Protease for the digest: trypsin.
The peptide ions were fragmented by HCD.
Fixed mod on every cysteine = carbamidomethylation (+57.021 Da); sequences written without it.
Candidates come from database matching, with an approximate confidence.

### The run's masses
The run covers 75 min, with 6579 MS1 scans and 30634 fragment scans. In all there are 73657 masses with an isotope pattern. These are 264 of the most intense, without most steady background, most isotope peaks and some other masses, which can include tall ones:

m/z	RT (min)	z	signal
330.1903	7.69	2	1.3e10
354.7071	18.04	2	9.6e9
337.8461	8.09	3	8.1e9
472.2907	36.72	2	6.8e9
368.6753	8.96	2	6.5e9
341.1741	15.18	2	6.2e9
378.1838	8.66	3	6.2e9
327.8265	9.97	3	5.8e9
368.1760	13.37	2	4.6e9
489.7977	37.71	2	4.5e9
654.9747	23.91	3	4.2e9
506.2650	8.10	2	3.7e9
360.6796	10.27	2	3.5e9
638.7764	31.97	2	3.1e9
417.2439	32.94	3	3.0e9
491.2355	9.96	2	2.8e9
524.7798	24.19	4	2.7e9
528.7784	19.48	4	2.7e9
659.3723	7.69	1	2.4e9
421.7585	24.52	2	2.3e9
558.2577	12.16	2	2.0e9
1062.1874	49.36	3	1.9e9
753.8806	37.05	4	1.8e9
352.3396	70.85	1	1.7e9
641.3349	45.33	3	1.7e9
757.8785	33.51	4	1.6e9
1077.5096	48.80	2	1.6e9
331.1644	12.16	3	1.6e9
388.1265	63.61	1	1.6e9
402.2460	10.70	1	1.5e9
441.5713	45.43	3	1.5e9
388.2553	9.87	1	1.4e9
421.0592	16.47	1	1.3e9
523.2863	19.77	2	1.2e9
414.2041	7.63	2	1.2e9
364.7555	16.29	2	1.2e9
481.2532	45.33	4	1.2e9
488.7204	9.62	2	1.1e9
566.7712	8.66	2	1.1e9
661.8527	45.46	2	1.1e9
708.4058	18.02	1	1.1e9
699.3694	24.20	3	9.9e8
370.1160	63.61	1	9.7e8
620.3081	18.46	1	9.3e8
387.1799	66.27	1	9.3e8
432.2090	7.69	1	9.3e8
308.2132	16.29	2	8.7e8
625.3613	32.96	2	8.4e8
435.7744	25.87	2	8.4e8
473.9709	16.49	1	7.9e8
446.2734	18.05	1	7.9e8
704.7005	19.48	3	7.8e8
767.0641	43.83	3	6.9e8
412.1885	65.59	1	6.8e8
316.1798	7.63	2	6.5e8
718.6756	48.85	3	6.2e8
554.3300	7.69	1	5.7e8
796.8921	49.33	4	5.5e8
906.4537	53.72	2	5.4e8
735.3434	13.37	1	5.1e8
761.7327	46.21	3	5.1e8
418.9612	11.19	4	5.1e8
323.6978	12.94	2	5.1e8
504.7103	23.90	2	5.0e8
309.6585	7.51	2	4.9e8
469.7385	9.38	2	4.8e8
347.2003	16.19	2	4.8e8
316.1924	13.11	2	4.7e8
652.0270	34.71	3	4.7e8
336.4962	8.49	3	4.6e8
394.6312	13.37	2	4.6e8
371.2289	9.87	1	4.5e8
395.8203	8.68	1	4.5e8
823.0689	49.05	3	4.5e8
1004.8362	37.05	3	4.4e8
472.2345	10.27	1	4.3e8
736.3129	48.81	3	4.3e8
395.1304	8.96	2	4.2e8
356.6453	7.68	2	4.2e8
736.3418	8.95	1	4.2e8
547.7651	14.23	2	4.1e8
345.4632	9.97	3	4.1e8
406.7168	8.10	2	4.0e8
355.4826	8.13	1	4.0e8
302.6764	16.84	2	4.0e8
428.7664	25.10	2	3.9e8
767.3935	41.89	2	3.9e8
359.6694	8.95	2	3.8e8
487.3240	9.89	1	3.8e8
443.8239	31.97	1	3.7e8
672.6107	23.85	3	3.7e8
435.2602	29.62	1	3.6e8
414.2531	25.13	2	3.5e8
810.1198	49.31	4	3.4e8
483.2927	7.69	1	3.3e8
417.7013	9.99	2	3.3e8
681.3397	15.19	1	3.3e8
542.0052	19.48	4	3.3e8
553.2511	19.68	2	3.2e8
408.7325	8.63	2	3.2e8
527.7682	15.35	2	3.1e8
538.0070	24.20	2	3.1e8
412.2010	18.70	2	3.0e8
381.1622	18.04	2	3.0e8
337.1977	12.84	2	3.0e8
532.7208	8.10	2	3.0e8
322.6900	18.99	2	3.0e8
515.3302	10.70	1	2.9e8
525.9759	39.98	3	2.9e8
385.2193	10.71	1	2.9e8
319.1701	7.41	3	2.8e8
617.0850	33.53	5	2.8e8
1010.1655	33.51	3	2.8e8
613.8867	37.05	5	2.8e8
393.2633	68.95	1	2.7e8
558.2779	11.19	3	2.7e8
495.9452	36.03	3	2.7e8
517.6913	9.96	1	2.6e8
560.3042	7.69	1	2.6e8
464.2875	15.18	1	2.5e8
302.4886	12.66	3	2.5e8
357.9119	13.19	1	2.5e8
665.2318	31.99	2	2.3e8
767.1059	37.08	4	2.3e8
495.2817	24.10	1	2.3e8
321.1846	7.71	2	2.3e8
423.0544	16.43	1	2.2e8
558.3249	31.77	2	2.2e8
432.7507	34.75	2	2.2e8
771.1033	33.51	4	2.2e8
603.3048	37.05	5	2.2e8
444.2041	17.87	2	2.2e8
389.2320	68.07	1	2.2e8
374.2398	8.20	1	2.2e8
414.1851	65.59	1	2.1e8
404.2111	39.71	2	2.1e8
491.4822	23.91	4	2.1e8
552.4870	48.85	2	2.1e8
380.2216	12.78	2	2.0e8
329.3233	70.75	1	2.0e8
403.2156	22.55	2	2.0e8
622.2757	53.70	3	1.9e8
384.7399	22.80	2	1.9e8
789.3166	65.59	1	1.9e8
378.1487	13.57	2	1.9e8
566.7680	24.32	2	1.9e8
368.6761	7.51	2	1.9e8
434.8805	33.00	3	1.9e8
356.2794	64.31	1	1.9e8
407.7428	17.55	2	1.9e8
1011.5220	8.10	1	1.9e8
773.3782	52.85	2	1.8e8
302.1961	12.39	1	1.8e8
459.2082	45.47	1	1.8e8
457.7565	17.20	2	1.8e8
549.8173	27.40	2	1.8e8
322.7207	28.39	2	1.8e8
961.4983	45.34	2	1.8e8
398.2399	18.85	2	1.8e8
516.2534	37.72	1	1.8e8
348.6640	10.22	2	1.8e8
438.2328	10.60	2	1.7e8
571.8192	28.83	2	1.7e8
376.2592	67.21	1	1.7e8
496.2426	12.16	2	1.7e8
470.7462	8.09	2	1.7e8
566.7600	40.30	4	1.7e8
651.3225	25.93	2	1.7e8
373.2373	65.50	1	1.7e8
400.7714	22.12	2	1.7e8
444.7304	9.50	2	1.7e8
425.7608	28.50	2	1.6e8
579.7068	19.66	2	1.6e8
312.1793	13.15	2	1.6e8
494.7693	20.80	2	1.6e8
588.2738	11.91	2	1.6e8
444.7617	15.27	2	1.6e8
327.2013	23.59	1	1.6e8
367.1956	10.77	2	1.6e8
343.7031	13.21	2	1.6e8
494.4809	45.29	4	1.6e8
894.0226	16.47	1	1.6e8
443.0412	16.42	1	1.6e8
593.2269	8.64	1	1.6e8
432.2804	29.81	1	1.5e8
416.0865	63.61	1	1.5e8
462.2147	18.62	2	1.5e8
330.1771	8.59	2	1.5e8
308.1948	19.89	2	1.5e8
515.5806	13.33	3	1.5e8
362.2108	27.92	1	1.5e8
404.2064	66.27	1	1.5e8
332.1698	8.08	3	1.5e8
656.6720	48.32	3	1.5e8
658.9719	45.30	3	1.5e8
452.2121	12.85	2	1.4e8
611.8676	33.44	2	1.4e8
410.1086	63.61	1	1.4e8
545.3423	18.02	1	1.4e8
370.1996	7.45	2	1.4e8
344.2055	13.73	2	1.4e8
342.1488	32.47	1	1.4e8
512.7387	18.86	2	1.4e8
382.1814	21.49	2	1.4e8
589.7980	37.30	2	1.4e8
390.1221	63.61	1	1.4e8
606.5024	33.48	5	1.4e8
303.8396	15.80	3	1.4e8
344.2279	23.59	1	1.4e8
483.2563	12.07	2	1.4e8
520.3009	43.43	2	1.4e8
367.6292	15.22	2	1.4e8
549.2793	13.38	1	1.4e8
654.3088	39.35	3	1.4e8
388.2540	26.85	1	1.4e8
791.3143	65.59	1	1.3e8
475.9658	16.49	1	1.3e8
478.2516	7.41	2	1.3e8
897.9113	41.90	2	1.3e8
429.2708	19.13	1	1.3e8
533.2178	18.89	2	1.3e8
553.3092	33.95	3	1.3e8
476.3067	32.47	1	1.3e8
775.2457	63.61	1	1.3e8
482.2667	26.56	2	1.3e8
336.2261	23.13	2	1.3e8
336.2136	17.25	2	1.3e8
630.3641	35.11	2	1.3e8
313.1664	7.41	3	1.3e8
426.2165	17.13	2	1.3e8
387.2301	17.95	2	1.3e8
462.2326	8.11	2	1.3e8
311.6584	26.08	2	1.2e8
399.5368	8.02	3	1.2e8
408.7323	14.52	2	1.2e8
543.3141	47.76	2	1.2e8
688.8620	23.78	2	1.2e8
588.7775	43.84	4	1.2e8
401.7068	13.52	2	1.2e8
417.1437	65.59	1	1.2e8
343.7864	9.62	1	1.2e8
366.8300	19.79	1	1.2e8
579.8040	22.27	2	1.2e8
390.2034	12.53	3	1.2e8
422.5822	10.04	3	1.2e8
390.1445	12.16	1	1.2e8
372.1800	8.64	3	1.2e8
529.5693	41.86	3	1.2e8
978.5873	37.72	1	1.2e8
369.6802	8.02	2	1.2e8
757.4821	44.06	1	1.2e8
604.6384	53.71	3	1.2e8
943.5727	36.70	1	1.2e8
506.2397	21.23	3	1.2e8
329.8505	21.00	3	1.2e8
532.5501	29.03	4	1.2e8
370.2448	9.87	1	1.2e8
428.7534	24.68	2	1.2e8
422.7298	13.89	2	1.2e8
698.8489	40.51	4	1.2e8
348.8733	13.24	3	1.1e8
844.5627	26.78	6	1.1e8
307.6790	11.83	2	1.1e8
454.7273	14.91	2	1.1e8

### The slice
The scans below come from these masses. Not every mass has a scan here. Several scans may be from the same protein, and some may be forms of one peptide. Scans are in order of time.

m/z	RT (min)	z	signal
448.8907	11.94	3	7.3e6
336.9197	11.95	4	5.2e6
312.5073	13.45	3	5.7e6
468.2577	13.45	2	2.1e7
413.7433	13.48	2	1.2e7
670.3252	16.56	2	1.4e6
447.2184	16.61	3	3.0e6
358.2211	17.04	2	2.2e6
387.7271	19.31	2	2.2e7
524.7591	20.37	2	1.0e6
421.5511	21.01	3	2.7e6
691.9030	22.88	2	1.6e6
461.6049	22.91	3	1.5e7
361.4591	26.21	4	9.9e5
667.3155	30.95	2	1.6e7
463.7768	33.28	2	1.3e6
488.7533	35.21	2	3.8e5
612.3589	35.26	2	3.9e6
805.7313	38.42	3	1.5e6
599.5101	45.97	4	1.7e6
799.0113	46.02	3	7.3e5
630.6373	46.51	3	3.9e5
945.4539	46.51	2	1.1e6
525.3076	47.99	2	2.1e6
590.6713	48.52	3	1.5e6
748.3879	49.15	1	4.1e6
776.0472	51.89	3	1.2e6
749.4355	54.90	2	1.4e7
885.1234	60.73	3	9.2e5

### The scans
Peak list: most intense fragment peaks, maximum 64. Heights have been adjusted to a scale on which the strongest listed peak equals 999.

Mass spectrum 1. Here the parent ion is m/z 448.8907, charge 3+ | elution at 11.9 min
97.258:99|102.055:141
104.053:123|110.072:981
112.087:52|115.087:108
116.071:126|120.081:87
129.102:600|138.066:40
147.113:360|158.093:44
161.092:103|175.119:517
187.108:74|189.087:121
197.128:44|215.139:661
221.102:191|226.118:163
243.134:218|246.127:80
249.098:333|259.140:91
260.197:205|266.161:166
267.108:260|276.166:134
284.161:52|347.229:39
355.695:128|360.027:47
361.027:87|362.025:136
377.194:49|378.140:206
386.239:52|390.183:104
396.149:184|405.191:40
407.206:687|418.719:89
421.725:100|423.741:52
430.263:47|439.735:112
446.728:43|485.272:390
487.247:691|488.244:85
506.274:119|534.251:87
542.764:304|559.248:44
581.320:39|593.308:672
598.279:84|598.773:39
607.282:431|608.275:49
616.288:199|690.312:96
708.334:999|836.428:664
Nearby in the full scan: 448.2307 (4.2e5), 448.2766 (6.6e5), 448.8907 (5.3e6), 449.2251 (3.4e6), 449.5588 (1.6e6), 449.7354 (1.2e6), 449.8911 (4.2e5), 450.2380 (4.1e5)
Assignments:
175.119  y1
276.166  y2
407.206  y3
506.274  y4
593.308  y5
708.334  y6
836.428  y7
418.719  y7++
487.247  y8++
616.288  y10++
243.134  b2
158.093  y1-NH3
259.140  y2-NH3
390.183  y3-NH3
542.764  y9-H2O++
607.282  y10-H2O++
215.139  a2
187.108  internal-SV
249.098  internal-EH-H2O
266.161  internal-HK
267.108  internal-EH
378.140  internal-EEH-H2O
396.149  internal-EEH
102.055  Imm-E
104.053  Imm-M
110.072  Imm-H
112.087  Imm-R-NH3
Peptide matches: {"LEEHKDSVMTR": "99%"}

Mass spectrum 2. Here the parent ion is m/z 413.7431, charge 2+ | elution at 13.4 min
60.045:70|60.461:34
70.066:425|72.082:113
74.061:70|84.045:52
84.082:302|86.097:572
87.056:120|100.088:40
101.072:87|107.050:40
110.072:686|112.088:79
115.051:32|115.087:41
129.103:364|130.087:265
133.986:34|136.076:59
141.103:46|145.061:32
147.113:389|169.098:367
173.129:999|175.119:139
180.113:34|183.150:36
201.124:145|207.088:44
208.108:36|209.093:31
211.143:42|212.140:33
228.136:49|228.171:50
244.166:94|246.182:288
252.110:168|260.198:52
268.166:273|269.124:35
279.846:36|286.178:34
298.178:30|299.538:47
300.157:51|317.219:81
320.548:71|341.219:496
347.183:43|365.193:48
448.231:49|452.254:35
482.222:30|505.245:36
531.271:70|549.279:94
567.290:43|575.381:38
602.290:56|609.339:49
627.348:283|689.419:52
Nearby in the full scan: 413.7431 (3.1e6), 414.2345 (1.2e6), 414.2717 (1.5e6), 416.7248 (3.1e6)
Assignments:
147.113  y1
260.198  y2
575.381  y5
689.419  y6
252.110  b2
365.193  b3
567.290  b5
129.103  y1-H2O
130.087  y1-NH3
347.183  b3-H2O
448.231  b4-H2O
549.279  b5-H2O
74.061  Imm-T
84.082  Imm-K-NH3
86.097  Imm-L/I
87.056  Imm-N
110.072  Imm-H
Peptide matches: {"HNLTTLK": "98%"}

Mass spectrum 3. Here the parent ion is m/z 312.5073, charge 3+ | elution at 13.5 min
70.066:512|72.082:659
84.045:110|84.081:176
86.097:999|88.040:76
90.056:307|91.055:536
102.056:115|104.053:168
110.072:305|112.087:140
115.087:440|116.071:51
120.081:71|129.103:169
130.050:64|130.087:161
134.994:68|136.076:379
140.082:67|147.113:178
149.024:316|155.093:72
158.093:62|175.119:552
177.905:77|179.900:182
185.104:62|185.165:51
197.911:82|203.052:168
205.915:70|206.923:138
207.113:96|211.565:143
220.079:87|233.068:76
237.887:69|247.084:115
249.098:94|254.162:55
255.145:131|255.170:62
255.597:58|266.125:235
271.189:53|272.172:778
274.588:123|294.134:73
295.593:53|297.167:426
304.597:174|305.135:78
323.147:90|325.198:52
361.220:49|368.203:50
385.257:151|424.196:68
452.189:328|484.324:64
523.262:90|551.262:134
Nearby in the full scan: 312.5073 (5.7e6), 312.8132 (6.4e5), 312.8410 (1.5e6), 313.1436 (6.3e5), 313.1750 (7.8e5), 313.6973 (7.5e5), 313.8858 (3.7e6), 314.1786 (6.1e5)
Assignments:
175.119  y1
272.172  y2
385.257  y3
484.324  y4
266.125  b2
323.147  b3
452.189  b4
551.262  b5
158.093  y1-NH3
254.162  y2-H2O
255.145  y2-NH3
249.098  b2-NH3
305.135  b3-H2O
424.196  a4
523.262  a5
70.066  Imm-P
72.082  Imm-V
84.045  Imm-E-H2O
86.097  Imm-L/I
102.056  Imm-E
110.072  Imm-H
112.087  Imm-R-NH3
Peptide matches: {"HQGEVLPR": "99%"}

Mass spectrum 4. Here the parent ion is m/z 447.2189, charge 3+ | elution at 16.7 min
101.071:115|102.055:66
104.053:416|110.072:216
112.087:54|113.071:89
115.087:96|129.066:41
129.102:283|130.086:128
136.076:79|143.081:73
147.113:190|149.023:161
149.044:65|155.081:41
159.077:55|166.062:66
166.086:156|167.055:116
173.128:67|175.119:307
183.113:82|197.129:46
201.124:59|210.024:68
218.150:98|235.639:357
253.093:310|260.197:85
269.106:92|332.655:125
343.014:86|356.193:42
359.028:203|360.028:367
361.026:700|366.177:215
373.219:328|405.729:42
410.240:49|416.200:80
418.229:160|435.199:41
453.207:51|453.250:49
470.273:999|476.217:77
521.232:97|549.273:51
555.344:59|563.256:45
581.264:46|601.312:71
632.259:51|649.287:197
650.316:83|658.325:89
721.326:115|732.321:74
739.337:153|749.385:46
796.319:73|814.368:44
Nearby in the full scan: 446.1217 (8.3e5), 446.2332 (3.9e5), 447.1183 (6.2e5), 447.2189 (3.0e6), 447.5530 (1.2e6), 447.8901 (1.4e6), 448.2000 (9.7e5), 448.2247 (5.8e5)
Assignments:
175.119  y1
373.219  y3
470.273  y4
235.639  y4++
601.312  y5
253.093  b2
366.177  b3
453.207  b4
581.264  b5
739.337  b7
356.193  y3-NH3
453.250  y4-NH3
435.199  b4-H2O
563.256  b5-H2O
332.655  b6-H2O++
721.326  b7-H2O
159.077  internal-TG
173.128  internal-IS-CO
183.113  internal-IS-H2O
201.124  internal-IS
101.071  Imm-Q
104.053  Imm-M
110.072  Imm-H
112.087  Imm-R-NH3
Peptide matches: {"DHISQTGMPPTR": "99%"}
Looks chimeric with: AAVTMPSSK [z=2] - b2 143.081, y1 147.113, y4 418.229, y5 549.273, y6 650.316, b7 658.325, y7 749.385

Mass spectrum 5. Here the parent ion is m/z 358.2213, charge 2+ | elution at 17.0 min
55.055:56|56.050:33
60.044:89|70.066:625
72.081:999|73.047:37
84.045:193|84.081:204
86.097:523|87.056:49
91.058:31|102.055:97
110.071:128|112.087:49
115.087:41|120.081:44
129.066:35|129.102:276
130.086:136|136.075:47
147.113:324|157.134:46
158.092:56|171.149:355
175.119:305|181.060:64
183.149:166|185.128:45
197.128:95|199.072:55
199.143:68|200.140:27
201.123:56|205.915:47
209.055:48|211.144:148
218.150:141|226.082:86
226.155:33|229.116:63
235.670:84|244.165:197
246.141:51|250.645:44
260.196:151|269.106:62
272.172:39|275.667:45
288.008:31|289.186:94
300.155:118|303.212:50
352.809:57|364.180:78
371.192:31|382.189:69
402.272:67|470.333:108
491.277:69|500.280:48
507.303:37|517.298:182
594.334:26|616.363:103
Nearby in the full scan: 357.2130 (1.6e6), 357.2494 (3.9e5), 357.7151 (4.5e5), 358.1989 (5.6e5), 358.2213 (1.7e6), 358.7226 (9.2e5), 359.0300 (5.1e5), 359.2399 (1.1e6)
Assignments:
147.113  y1
218.150  y2
289.186  y3
402.272  y4
517.298  y5
616.363  y6
199.143  b2
129.102  y1-H2O
130.086  y1-NH3
200.140  y2-H2O
201.123  y2-NH3
171.149  a2
300.155  internal-DLA
371.192  internal-DLAA
72.081  Imm-V
84.081  Imm-K-NH3
86.097  Imm-L/I
Peptide matches: {"VVDLAAK": "99%"}

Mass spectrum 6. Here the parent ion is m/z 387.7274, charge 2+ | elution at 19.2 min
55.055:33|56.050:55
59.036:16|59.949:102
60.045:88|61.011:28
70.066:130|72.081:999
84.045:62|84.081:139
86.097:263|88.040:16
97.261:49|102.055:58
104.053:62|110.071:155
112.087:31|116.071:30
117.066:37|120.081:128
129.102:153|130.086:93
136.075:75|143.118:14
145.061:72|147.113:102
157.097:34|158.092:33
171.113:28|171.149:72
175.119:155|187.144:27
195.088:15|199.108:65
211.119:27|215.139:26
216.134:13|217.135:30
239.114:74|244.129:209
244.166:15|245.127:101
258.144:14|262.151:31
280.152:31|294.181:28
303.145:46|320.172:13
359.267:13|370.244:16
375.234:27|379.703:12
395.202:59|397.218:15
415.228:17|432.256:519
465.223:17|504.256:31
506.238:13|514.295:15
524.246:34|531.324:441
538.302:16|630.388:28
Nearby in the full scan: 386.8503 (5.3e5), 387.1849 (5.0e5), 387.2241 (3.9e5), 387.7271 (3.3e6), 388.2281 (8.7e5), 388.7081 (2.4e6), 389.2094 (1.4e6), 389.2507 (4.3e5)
Assignments:
175.119  y1
262.151  y2
375.234  y3
432.256  y4
531.324  y5
630.388  y6
145.061  b2
244.129  b3
158.092  y1-NH3
245.127  y2-NH3
415.228  y4-NH3
514.295  y5-NH3
60.045  a1
117.066  a2
216.134  a3
129.102  internal-GV-CO
143.118  internal-GL-CO
157.097  internal-GV
171.113  internal-GL
258.144  internal-GLS
72.081  Imm-V
86.097  Imm-L/I
112.087  Imm-R-NH3
Peptide matches: {"SGVVGLSR": "99%"}

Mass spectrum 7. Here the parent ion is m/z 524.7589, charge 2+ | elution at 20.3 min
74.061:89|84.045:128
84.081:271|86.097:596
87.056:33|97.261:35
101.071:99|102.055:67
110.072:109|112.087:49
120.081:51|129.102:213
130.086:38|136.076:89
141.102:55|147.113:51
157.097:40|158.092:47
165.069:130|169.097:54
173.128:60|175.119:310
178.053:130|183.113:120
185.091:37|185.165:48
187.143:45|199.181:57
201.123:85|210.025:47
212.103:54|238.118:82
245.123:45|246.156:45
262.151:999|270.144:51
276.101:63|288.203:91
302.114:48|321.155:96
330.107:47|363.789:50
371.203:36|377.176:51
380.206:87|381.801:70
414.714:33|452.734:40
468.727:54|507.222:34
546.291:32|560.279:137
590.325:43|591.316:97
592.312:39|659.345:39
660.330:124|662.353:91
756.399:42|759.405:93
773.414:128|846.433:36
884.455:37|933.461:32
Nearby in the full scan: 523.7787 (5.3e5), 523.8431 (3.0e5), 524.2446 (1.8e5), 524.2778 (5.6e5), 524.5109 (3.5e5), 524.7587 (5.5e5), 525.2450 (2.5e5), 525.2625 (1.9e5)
Assignments:
175.119  y1
288.203  y2
546.291  y4
660.330  y5
773.414  y6
276.101  b2
158.092  y1-NH3
884.455  y7-NH3
212.103  b2-CH4SO
84.045  Imm-E-H2O
86.097  Imm-L/I
87.056  Imm-N
101.071  Imm-Q
102.055  Imm-E
112.087  Imm-R-NH3
Peptide matches: {"M(ox)QLNEELR": "99%"}

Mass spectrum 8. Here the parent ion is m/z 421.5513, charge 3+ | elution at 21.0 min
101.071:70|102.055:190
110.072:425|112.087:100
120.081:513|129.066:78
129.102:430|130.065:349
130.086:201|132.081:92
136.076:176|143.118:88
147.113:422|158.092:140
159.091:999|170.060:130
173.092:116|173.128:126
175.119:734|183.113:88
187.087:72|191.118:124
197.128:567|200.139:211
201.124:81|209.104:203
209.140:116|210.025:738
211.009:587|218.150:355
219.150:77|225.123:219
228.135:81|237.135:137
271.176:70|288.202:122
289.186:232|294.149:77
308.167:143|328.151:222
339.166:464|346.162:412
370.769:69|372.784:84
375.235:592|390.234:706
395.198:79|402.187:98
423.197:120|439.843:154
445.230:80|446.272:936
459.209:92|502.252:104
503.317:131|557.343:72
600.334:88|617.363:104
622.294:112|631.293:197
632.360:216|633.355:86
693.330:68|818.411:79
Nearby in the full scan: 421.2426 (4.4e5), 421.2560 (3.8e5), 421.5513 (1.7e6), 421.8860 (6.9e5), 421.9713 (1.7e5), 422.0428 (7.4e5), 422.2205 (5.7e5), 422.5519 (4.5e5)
Assignments:
175.119  y1
288.202  y2
375.235  y3
446.272  y4
818.411  y7
209.104  b2
346.162  b3
445.230  b4
502.252  b5
631.293  b6
158.092  y1-NH3
271.176  y2-NH3
308.167  y5-NH3++
328.151  b3-H2O
423.197  internal-HVGE
102.055  Imm-E
110.072  Imm-H
112.087  Imm-R-NH3
159.091  Imm-W
Peptide matches: {"AHHVGEWASLR": "99%"}

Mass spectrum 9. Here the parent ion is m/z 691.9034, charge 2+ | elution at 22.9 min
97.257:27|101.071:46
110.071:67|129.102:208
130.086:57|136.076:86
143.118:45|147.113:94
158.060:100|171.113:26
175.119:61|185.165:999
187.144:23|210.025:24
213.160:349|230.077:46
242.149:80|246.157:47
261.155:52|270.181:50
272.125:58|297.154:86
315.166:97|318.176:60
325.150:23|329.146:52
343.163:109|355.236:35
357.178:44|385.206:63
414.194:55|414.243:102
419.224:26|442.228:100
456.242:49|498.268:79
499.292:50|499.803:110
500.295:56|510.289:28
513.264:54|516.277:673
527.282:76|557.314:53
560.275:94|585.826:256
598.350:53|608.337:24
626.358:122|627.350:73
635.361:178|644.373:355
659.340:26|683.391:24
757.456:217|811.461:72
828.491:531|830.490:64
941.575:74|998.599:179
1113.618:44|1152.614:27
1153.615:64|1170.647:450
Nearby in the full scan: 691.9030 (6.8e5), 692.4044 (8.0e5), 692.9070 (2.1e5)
Assignments:
147.113  y1
261.155  y2
318.176  y3
419.224  y4
516.277  y5
644.373  y6
757.456  y7
828.491  y8
941.575  y9
998.599  y10
499.803  y10++
1113.618  y11
557.314  y11++
1170.647  y12
585.826  y12++
635.361  y13++
213.160  b2
270.181  b3
385.206  b4
442.228  b5
129.102  y1-H2O
130.086  y1-NH3
498.268  y5-H2O
627.350  y6-NH3
811.461  y8-NH3
1153.615  y12-NH3
608.337  b7-H2O
185.165  a2
683.391  precursor-NH3++
143.118  internal-GI-CO
171.113  internal-GI
230.077  internal-GDG
242.149  internal-GIA
272.125  internal-VGD
329.146  internal-VGDG
343.163  internal-GDGI
355.236  internal-GIAI
357.178  internal-DGIA
Peptide matches: {"IVGDGIAIKPTGNK": "99%"}

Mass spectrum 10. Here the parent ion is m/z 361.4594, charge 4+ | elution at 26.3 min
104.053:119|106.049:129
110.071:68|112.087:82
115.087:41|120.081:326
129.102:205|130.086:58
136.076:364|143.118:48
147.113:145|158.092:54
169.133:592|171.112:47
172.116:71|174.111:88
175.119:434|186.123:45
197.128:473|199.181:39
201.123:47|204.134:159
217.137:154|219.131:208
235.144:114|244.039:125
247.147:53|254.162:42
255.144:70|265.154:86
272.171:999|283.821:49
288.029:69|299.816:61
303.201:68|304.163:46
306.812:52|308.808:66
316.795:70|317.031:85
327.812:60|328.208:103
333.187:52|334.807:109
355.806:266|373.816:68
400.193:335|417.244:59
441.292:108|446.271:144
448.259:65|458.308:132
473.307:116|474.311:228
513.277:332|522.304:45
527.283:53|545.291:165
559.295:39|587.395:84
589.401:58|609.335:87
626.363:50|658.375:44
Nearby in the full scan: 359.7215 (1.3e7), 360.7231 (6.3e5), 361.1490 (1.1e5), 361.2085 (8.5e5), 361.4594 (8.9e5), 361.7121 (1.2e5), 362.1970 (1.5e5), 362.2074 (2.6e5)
Assignments:
175.119  y1
272.171  y2
545.291  b5
658.375  b6
158.092  y1-NH3
254.162  y2-H2O
255.144  y2-NH3
527.283  b5-H2O
400.193  internal-AGRD
112.087  Imm-R-NH3
Peptide matches: {"KTISDIIAGRDPR via the M+1 peak": "80%", "another sequence or form": "20%"}

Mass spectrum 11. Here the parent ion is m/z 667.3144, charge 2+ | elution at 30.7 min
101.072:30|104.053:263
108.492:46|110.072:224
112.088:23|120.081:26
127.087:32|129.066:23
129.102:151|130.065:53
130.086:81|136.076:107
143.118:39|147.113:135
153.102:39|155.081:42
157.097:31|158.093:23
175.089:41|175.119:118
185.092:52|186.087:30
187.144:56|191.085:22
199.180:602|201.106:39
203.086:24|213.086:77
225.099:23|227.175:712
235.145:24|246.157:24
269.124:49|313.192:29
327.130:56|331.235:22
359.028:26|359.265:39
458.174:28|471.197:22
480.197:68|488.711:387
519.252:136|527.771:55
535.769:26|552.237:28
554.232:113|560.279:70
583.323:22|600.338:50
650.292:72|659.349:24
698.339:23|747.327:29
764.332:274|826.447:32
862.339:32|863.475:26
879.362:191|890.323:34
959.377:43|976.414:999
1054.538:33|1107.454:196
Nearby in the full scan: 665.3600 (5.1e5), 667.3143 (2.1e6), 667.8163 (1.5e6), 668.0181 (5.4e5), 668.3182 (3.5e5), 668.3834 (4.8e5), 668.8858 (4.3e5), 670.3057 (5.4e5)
Assignments:
175.119  y1
519.252  y4
650.292  y5
764.332  y6
879.362  y7
976.414  y8
488.711  y8++
1107.454  y9
554.232  y9++
227.175  b2
158.093  y1-NH3
862.339  y7-NH3
480.197  y8-NH3++
199.180  a2
185.092  internal-PD-CO
213.086  internal-PD
327.130  internal-PDN
458.174  internal-MPDN
101.072  Imm-Q
104.053  Imm-M
112.088  Imm-R-NH3
Peptide matches: {"LLMPDNMSQER": "99%"}

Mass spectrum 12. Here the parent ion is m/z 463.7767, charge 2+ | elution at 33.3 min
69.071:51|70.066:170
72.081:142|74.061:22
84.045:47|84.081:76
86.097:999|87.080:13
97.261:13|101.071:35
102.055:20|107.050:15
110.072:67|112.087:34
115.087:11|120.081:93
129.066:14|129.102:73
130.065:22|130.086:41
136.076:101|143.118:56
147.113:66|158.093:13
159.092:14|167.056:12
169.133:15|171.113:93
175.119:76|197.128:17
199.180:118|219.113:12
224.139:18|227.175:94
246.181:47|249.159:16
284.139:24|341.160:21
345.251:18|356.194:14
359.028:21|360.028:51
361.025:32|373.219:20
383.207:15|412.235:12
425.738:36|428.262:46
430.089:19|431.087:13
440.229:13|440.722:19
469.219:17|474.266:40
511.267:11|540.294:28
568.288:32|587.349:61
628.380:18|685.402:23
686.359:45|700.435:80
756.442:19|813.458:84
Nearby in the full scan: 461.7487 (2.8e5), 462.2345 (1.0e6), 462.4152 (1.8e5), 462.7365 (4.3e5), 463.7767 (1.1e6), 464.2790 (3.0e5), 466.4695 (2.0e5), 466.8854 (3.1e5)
Assignments:
147.113  y1
246.181  y2
345.251  y3
628.380  y5
685.402  y6
756.442  y7
813.458  y8
171.113  b2
129.102  y1-H2O
130.086  y1-NH3
224.139  b3-H2O
143.118  a2
101.071  internal-GA-CO
129.066  internal-GA
284.139  internal-PW
341.160  internal-GPW
383.207  internal-PWV
440.229  internal-GPWV
70.066  Imm-P
72.081  Imm-V
84.081  Imm-K-NH3
86.097  Imm-L/I
159.092  Imm-W
Peptide matches: {"IGAGPWVVK": "99%"}

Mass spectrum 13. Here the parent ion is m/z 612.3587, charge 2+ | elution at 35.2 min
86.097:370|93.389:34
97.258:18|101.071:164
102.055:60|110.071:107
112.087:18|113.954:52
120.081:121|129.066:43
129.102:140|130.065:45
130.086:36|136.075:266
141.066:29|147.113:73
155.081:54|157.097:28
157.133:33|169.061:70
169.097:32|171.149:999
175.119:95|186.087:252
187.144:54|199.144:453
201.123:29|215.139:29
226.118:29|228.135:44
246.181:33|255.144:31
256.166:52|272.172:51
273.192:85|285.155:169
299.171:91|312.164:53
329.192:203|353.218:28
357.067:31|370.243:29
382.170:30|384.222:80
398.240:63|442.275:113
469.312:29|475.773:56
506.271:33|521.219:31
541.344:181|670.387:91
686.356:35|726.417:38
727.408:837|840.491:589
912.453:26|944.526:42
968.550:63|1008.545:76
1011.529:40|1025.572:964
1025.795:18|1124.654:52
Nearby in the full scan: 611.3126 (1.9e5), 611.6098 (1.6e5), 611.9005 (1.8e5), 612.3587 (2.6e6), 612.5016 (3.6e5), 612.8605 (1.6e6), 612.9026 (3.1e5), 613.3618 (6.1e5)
Assignments:
175.119  y1
272.172  y2
329.192  y3
442.275  y4
541.344  y5
670.387  y6
727.408  y7
840.491  y8
968.550  y9
1025.572  y10
199.144  b2
256.166  b3
384.222  b4
255.144  y2-NH3
312.164  y3-NH3
1008.545  y10-NH3
171.149  a2
129.102  internal-VG-CO
155.081  internal-GP
157.097  internal-VG
186.087  internal-GQ
285.155  internal-VGQ
299.171  internal-GQL
398.240  internal-VGQL
86.097  Imm-L/I
101.071  Imm-Q
112.087  Imm-R-NH3
Peptide matches: {"VVGQLGQ(deam)VLGPR": "99%"}

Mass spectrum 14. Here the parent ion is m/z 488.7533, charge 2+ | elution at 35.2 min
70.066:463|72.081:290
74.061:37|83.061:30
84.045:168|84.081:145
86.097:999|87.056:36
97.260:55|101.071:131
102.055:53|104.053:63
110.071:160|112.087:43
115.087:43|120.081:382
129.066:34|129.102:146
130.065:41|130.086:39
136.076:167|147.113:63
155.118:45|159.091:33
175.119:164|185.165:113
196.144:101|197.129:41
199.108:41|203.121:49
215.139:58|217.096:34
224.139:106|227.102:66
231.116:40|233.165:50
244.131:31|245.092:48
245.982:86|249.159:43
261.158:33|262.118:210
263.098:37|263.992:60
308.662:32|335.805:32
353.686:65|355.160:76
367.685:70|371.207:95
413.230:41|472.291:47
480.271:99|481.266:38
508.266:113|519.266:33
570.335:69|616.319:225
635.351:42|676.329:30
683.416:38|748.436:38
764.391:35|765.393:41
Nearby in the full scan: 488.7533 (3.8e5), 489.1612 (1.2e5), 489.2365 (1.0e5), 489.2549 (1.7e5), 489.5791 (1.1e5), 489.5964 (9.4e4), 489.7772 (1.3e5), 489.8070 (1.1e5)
Assignments:
175.119  y1
519.266  y4
308.662  y5++
262.118  b2
245.092  b2-NH3
70.066  Imm-P
72.081  Imm-V
74.061  Imm-T
87.056  Imm-N
112.087  Imm-R-NH3
120.081  Imm-F
159.091  Imm-W
Peptide matches: {"FNVPGTWR": "99%"}

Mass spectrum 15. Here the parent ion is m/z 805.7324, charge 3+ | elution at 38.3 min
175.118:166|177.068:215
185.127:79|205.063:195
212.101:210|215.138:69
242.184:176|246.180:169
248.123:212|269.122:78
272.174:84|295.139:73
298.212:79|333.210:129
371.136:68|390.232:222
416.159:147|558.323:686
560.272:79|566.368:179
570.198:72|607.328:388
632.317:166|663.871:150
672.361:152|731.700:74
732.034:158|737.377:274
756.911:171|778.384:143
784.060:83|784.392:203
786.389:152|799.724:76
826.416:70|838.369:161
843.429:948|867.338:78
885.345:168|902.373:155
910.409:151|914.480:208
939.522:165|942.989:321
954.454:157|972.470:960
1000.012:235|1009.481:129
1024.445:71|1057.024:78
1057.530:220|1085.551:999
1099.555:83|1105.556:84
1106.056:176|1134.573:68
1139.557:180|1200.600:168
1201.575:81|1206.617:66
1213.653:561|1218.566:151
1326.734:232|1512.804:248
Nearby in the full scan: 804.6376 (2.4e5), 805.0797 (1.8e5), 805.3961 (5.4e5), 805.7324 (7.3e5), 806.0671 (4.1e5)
Assignments:
246.180  y2
333.210  y3
390.232  y4
558.323  y6
672.361  y7
843.429  y9
972.470  y10
1085.551  y11
1213.653  y12
607.328  y12++
914.480  y17++
942.989  y18++
1000.012  y19++
1057.530  y20++
1106.056  y21++
954.454  y10-H2O
212.101  internal-NP
242.184  internal-KL
Peptide matches: {"MAPDNGSEIWVKLEGNNPAGSVK via the M+2 peak": "99%"}

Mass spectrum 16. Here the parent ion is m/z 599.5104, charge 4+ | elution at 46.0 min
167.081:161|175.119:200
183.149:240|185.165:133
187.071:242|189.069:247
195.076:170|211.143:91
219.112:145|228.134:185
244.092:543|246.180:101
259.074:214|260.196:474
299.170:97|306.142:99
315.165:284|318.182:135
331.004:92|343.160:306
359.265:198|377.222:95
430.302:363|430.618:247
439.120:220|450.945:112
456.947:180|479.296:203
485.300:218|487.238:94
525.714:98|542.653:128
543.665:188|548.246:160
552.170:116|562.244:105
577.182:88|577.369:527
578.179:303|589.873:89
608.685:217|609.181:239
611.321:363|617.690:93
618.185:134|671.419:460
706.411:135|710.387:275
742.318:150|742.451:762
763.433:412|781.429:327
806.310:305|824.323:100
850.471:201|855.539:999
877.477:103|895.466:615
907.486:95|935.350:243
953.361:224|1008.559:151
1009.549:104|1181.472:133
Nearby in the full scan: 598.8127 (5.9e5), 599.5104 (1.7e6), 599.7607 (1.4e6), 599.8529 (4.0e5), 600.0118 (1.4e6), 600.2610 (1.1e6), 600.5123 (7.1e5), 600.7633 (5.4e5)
Assignments:
260.196  y2
359.265  y3
430.302  y4
577.369  y5
706.411  y6
763.433  y7
850.471  y8
439.120  b6++
552.170  b8++
617.690  b9++
608.685  b9-H2O++
609.181  b9-NH3++
318.182  internal-FAV
548.246  internal-FRED
Peptide matches: {"EM(ox)FREDEPMPLTSGEFAVLK + an iron(III) ion in place of three protons (+52.911 Da) (site open)": "85%", "EMFREDEPM(ox)PLTSGEFAVLK, carrying an iron(III) ion in place of three protons (+52.911 Da) at an undetermined site": "5%"}
Localization is not certain.

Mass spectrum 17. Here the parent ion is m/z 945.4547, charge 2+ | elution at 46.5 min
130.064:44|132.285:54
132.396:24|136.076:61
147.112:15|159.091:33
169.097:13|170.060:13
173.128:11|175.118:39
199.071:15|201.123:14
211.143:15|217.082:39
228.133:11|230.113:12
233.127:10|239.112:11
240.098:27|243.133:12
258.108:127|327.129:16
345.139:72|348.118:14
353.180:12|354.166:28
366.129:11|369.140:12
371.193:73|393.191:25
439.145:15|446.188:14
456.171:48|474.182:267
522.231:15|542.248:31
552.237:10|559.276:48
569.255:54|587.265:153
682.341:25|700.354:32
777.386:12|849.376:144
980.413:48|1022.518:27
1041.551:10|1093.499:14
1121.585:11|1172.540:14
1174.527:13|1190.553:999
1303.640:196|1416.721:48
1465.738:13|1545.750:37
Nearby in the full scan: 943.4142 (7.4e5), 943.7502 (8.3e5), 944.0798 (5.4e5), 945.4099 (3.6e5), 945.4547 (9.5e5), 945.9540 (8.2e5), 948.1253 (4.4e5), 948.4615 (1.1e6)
Assignments:
175.118  y1
393.191  y3
522.231  y4
849.376  y7
980.413  y8
1093.499  y9
1190.553  y10
1303.640  y11
1416.721  y12
1545.750  y13
217.082  b2
345.139  b3
474.182  b4
587.265  b5
700.354  b6
1172.540  y10-H2O
199.071  b2-H2O
327.129  b3-H2O
456.171  b4-H2O
569.255  b5-H2O
682.341  b6-H2O
446.188  a4
211.143  internal-IP
230.113  internal-EQ-CO
240.098  internal-EQ-H2O
243.133  internal-EL
258.108  internal-EQ
353.180  internal-QEL-H2O
371.193  internal-QEL
Peptide matches: {"SEQELIPIMPTEEMSR": "99%"}

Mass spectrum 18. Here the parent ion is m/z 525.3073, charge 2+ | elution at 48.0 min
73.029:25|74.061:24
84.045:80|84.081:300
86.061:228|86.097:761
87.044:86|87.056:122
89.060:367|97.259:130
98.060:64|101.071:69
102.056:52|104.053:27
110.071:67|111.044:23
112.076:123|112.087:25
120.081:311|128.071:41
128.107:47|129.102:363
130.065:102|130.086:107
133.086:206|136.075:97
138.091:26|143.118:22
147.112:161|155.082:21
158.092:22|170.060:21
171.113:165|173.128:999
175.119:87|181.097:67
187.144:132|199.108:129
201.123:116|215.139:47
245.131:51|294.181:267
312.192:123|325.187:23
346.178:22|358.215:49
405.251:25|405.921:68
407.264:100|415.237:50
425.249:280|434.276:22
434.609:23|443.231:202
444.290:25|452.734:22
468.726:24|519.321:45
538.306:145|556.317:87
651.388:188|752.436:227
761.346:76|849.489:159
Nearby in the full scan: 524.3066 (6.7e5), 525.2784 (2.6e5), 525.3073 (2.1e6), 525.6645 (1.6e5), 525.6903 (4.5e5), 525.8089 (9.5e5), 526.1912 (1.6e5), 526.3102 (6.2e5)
Assignments:
147.112  y1
294.181  y2
407.264  y3
538.306  y4
651.388  y5
752.436  y6
849.489  y7
425.249  y7++
201.123  b2
129.102  y1-H2O
130.086  y1-NH3
173.128  a2
171.113  internal-PT-CO
181.097  internal-PT-H2O
187.144  internal-TI-CO
199.108  internal-PT
215.139  internal-TI
245.131  internal-IM
312.192  internal-IPT
346.178  internal-TIM
358.215  internal-IMI
443.231  internal-PTIM
556.317  internal-PTIMI
74.061  Imm-T
84.081  Imm-K-NH3
86.097  Imm-L/I
104.053  Imm-M
120.081  Imm-F
Peptide matches: {"SIPTIMIFK": "99%"}

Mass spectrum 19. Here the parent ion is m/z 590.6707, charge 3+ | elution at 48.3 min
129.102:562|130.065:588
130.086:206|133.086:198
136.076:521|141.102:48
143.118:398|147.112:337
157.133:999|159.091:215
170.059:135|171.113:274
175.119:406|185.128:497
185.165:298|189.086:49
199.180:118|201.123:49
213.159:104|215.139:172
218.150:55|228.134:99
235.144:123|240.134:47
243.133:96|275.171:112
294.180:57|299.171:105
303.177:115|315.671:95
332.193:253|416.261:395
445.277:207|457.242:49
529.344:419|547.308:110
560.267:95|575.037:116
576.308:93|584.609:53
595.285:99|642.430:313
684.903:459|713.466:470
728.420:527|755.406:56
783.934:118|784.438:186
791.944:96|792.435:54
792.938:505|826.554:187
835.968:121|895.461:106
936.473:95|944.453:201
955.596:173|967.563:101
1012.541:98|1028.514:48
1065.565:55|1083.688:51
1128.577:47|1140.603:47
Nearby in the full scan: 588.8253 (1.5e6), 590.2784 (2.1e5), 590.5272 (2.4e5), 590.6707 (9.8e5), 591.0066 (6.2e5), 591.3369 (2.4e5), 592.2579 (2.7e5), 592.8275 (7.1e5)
Assignments:
175.119  y1
303.177  y2
416.261  y3
529.344  y4
642.430  y5
713.466  y6
826.554  y7
955.596  y8
1083.688  y9
835.968  y14++
171.113  b2
299.171  b3
944.453  b8
1128.577  b10
143.118  a2
Peptide matches: {"VAQEMQKEIAIILQR": "99%"}

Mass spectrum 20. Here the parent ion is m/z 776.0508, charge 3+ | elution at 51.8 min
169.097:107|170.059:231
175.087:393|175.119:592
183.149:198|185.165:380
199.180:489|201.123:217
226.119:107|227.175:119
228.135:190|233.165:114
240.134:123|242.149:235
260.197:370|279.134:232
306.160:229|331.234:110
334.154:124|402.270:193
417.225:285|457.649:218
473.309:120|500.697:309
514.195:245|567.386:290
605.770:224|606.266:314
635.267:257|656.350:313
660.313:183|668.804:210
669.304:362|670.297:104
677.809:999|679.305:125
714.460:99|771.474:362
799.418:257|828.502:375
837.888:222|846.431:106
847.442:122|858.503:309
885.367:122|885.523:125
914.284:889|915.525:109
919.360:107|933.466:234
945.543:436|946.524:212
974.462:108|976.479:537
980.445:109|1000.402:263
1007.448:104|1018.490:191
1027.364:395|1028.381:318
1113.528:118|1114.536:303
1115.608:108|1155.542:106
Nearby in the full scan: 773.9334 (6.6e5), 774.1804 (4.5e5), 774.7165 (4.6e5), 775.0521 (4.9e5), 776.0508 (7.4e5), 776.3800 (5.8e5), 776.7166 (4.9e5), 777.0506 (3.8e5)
Assignments:
260.197  y2
331.234  y3
402.270  y4
473.309  y5
714.460  y8
771.474  y9
858.503  y10
945.543  y11
417.225  b3
914.284  b7
457.649  b7++
1027.364  b8
514.195  b8++
242.149  internal-LAG
Peptide matches: {"RLM(ox)EEEGILAGISSGAAVAAALK, carrying an iron(III) ion in place of three protons (+52.911 Da) at an undetermined site": "90%"}

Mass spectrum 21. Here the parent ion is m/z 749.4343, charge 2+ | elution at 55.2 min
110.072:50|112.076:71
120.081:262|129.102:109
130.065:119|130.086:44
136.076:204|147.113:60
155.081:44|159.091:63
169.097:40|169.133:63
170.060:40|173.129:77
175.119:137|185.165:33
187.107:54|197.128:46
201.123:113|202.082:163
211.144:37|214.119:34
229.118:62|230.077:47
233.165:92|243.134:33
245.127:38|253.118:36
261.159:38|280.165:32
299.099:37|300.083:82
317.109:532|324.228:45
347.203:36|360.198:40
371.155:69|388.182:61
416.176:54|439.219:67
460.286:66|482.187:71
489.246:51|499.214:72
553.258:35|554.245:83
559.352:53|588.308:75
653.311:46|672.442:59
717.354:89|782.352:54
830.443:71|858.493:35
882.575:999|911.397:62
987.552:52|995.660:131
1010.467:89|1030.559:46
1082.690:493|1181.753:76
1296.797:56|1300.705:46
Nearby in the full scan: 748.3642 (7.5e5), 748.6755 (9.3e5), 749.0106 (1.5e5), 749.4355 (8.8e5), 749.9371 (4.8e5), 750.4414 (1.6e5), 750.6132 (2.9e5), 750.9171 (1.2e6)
Assignments: none made
Peptide matches: no peptide assigned

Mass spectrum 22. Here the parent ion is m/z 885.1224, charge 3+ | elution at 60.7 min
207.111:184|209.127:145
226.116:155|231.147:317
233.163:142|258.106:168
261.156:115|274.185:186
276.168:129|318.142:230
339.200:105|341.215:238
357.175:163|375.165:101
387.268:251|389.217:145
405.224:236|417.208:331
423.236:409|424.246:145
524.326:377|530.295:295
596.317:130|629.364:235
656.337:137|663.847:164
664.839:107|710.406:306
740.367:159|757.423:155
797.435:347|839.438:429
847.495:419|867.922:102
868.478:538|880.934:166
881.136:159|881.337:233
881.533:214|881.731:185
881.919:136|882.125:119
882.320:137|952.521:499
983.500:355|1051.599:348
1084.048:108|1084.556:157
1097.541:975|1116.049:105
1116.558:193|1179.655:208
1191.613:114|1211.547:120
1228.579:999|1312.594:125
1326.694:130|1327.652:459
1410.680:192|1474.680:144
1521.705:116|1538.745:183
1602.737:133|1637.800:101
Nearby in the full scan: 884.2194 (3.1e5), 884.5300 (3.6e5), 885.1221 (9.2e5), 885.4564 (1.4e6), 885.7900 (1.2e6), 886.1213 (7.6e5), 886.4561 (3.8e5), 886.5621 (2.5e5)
Assignments:
274.185  y2
387.268  y3
524.326  y4
710.406  y5
797.435  y6
868.478  y7
983.500  y8
1097.541  y9
1228.579  y10
1327.652  y11
1474.680  y12
1602.737  y13
1116.049  y19++
276.168  b2
423.236  b3
740.367  b6
839.438  b7
952.521  b8
1051.599  b9
1179.655  b10
1326.694  b11
663.847  b11++
1211.547  y10-NH3
1410.680  y12-CH4SO
1538.745  y13-CH4SO
1637.800  y14-CH4SO
1084.048  y19-CH4SO++
405.224  b3-H2O
318.142  internal-PGY
341.215  internal-LVQ
375.165  internal-VQM(ox)
417.208  internal-PGYV
530.295  internal-PGYVL
629.364  internal-PGYVLV
1084.556  y19-CH4SO++ isotope
1116.558  y19++ isotope
Peptide matches: {"KFFPGYVLVQM(ox)VMNDASWHLVR": "99%"}

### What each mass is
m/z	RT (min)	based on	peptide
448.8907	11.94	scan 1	LEEHKDSVMTR
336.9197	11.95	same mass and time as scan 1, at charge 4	LEEHKDSVMTR
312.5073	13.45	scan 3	HQGEVLPR
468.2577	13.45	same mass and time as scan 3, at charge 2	HQGEVLPR
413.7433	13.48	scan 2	HNLTTLK
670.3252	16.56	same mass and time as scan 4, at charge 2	DHISQTGMPPTR
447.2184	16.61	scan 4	DHISQTGMPPTR
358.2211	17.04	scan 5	VVDLAAK
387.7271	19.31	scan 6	SGVVGLSR
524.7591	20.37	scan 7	M(ox)QLNEELR
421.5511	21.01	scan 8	AHHVGEWASLR
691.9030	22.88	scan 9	IVGDGIAIKPTGNK
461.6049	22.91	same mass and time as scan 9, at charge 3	IVGDGIAIKPTGNK
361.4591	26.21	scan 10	KTISDIIAGRDPR via the M+1 peak (uncertain)
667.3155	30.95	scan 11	LLMPDNMSQER
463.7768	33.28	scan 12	IGAGPWVVK
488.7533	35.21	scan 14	FNVPGTWR
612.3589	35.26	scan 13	VVGQLGQ(deam)VLGPR
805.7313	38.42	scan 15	MAPDNGSEIWVKLEGNNPAGSVK via the M+2 peak
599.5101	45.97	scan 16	EM(ox)FREDEPMPLTSGEFAVLK plus an iron(III) ion in place of three protons (+52.911 Da), site not determined (site uncertain)
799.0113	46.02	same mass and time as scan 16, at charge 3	EM(ox)FREDEPMPLTSGEFAVLK and an iron(III) ion in place of three protons (+52.911 Da), position not fixed by the fragments (site uncertain)
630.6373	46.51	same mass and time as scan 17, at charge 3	SEQELIPIMPTEEMSR
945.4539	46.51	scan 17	SEQELIPIMPTEEMSR
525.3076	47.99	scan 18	SIPTIMIFK
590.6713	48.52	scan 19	VAQEMQKEIAIILQR
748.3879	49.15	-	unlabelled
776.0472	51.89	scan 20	RLM(ox)EEEGILAGISSGAAVAAALK with an iron(III) ion in place of three protons (+52.911 Da) (unlocalised)
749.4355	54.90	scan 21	unlabelled
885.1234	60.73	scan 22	KFFPGYVLVQM(ox)VMNDASWHLVR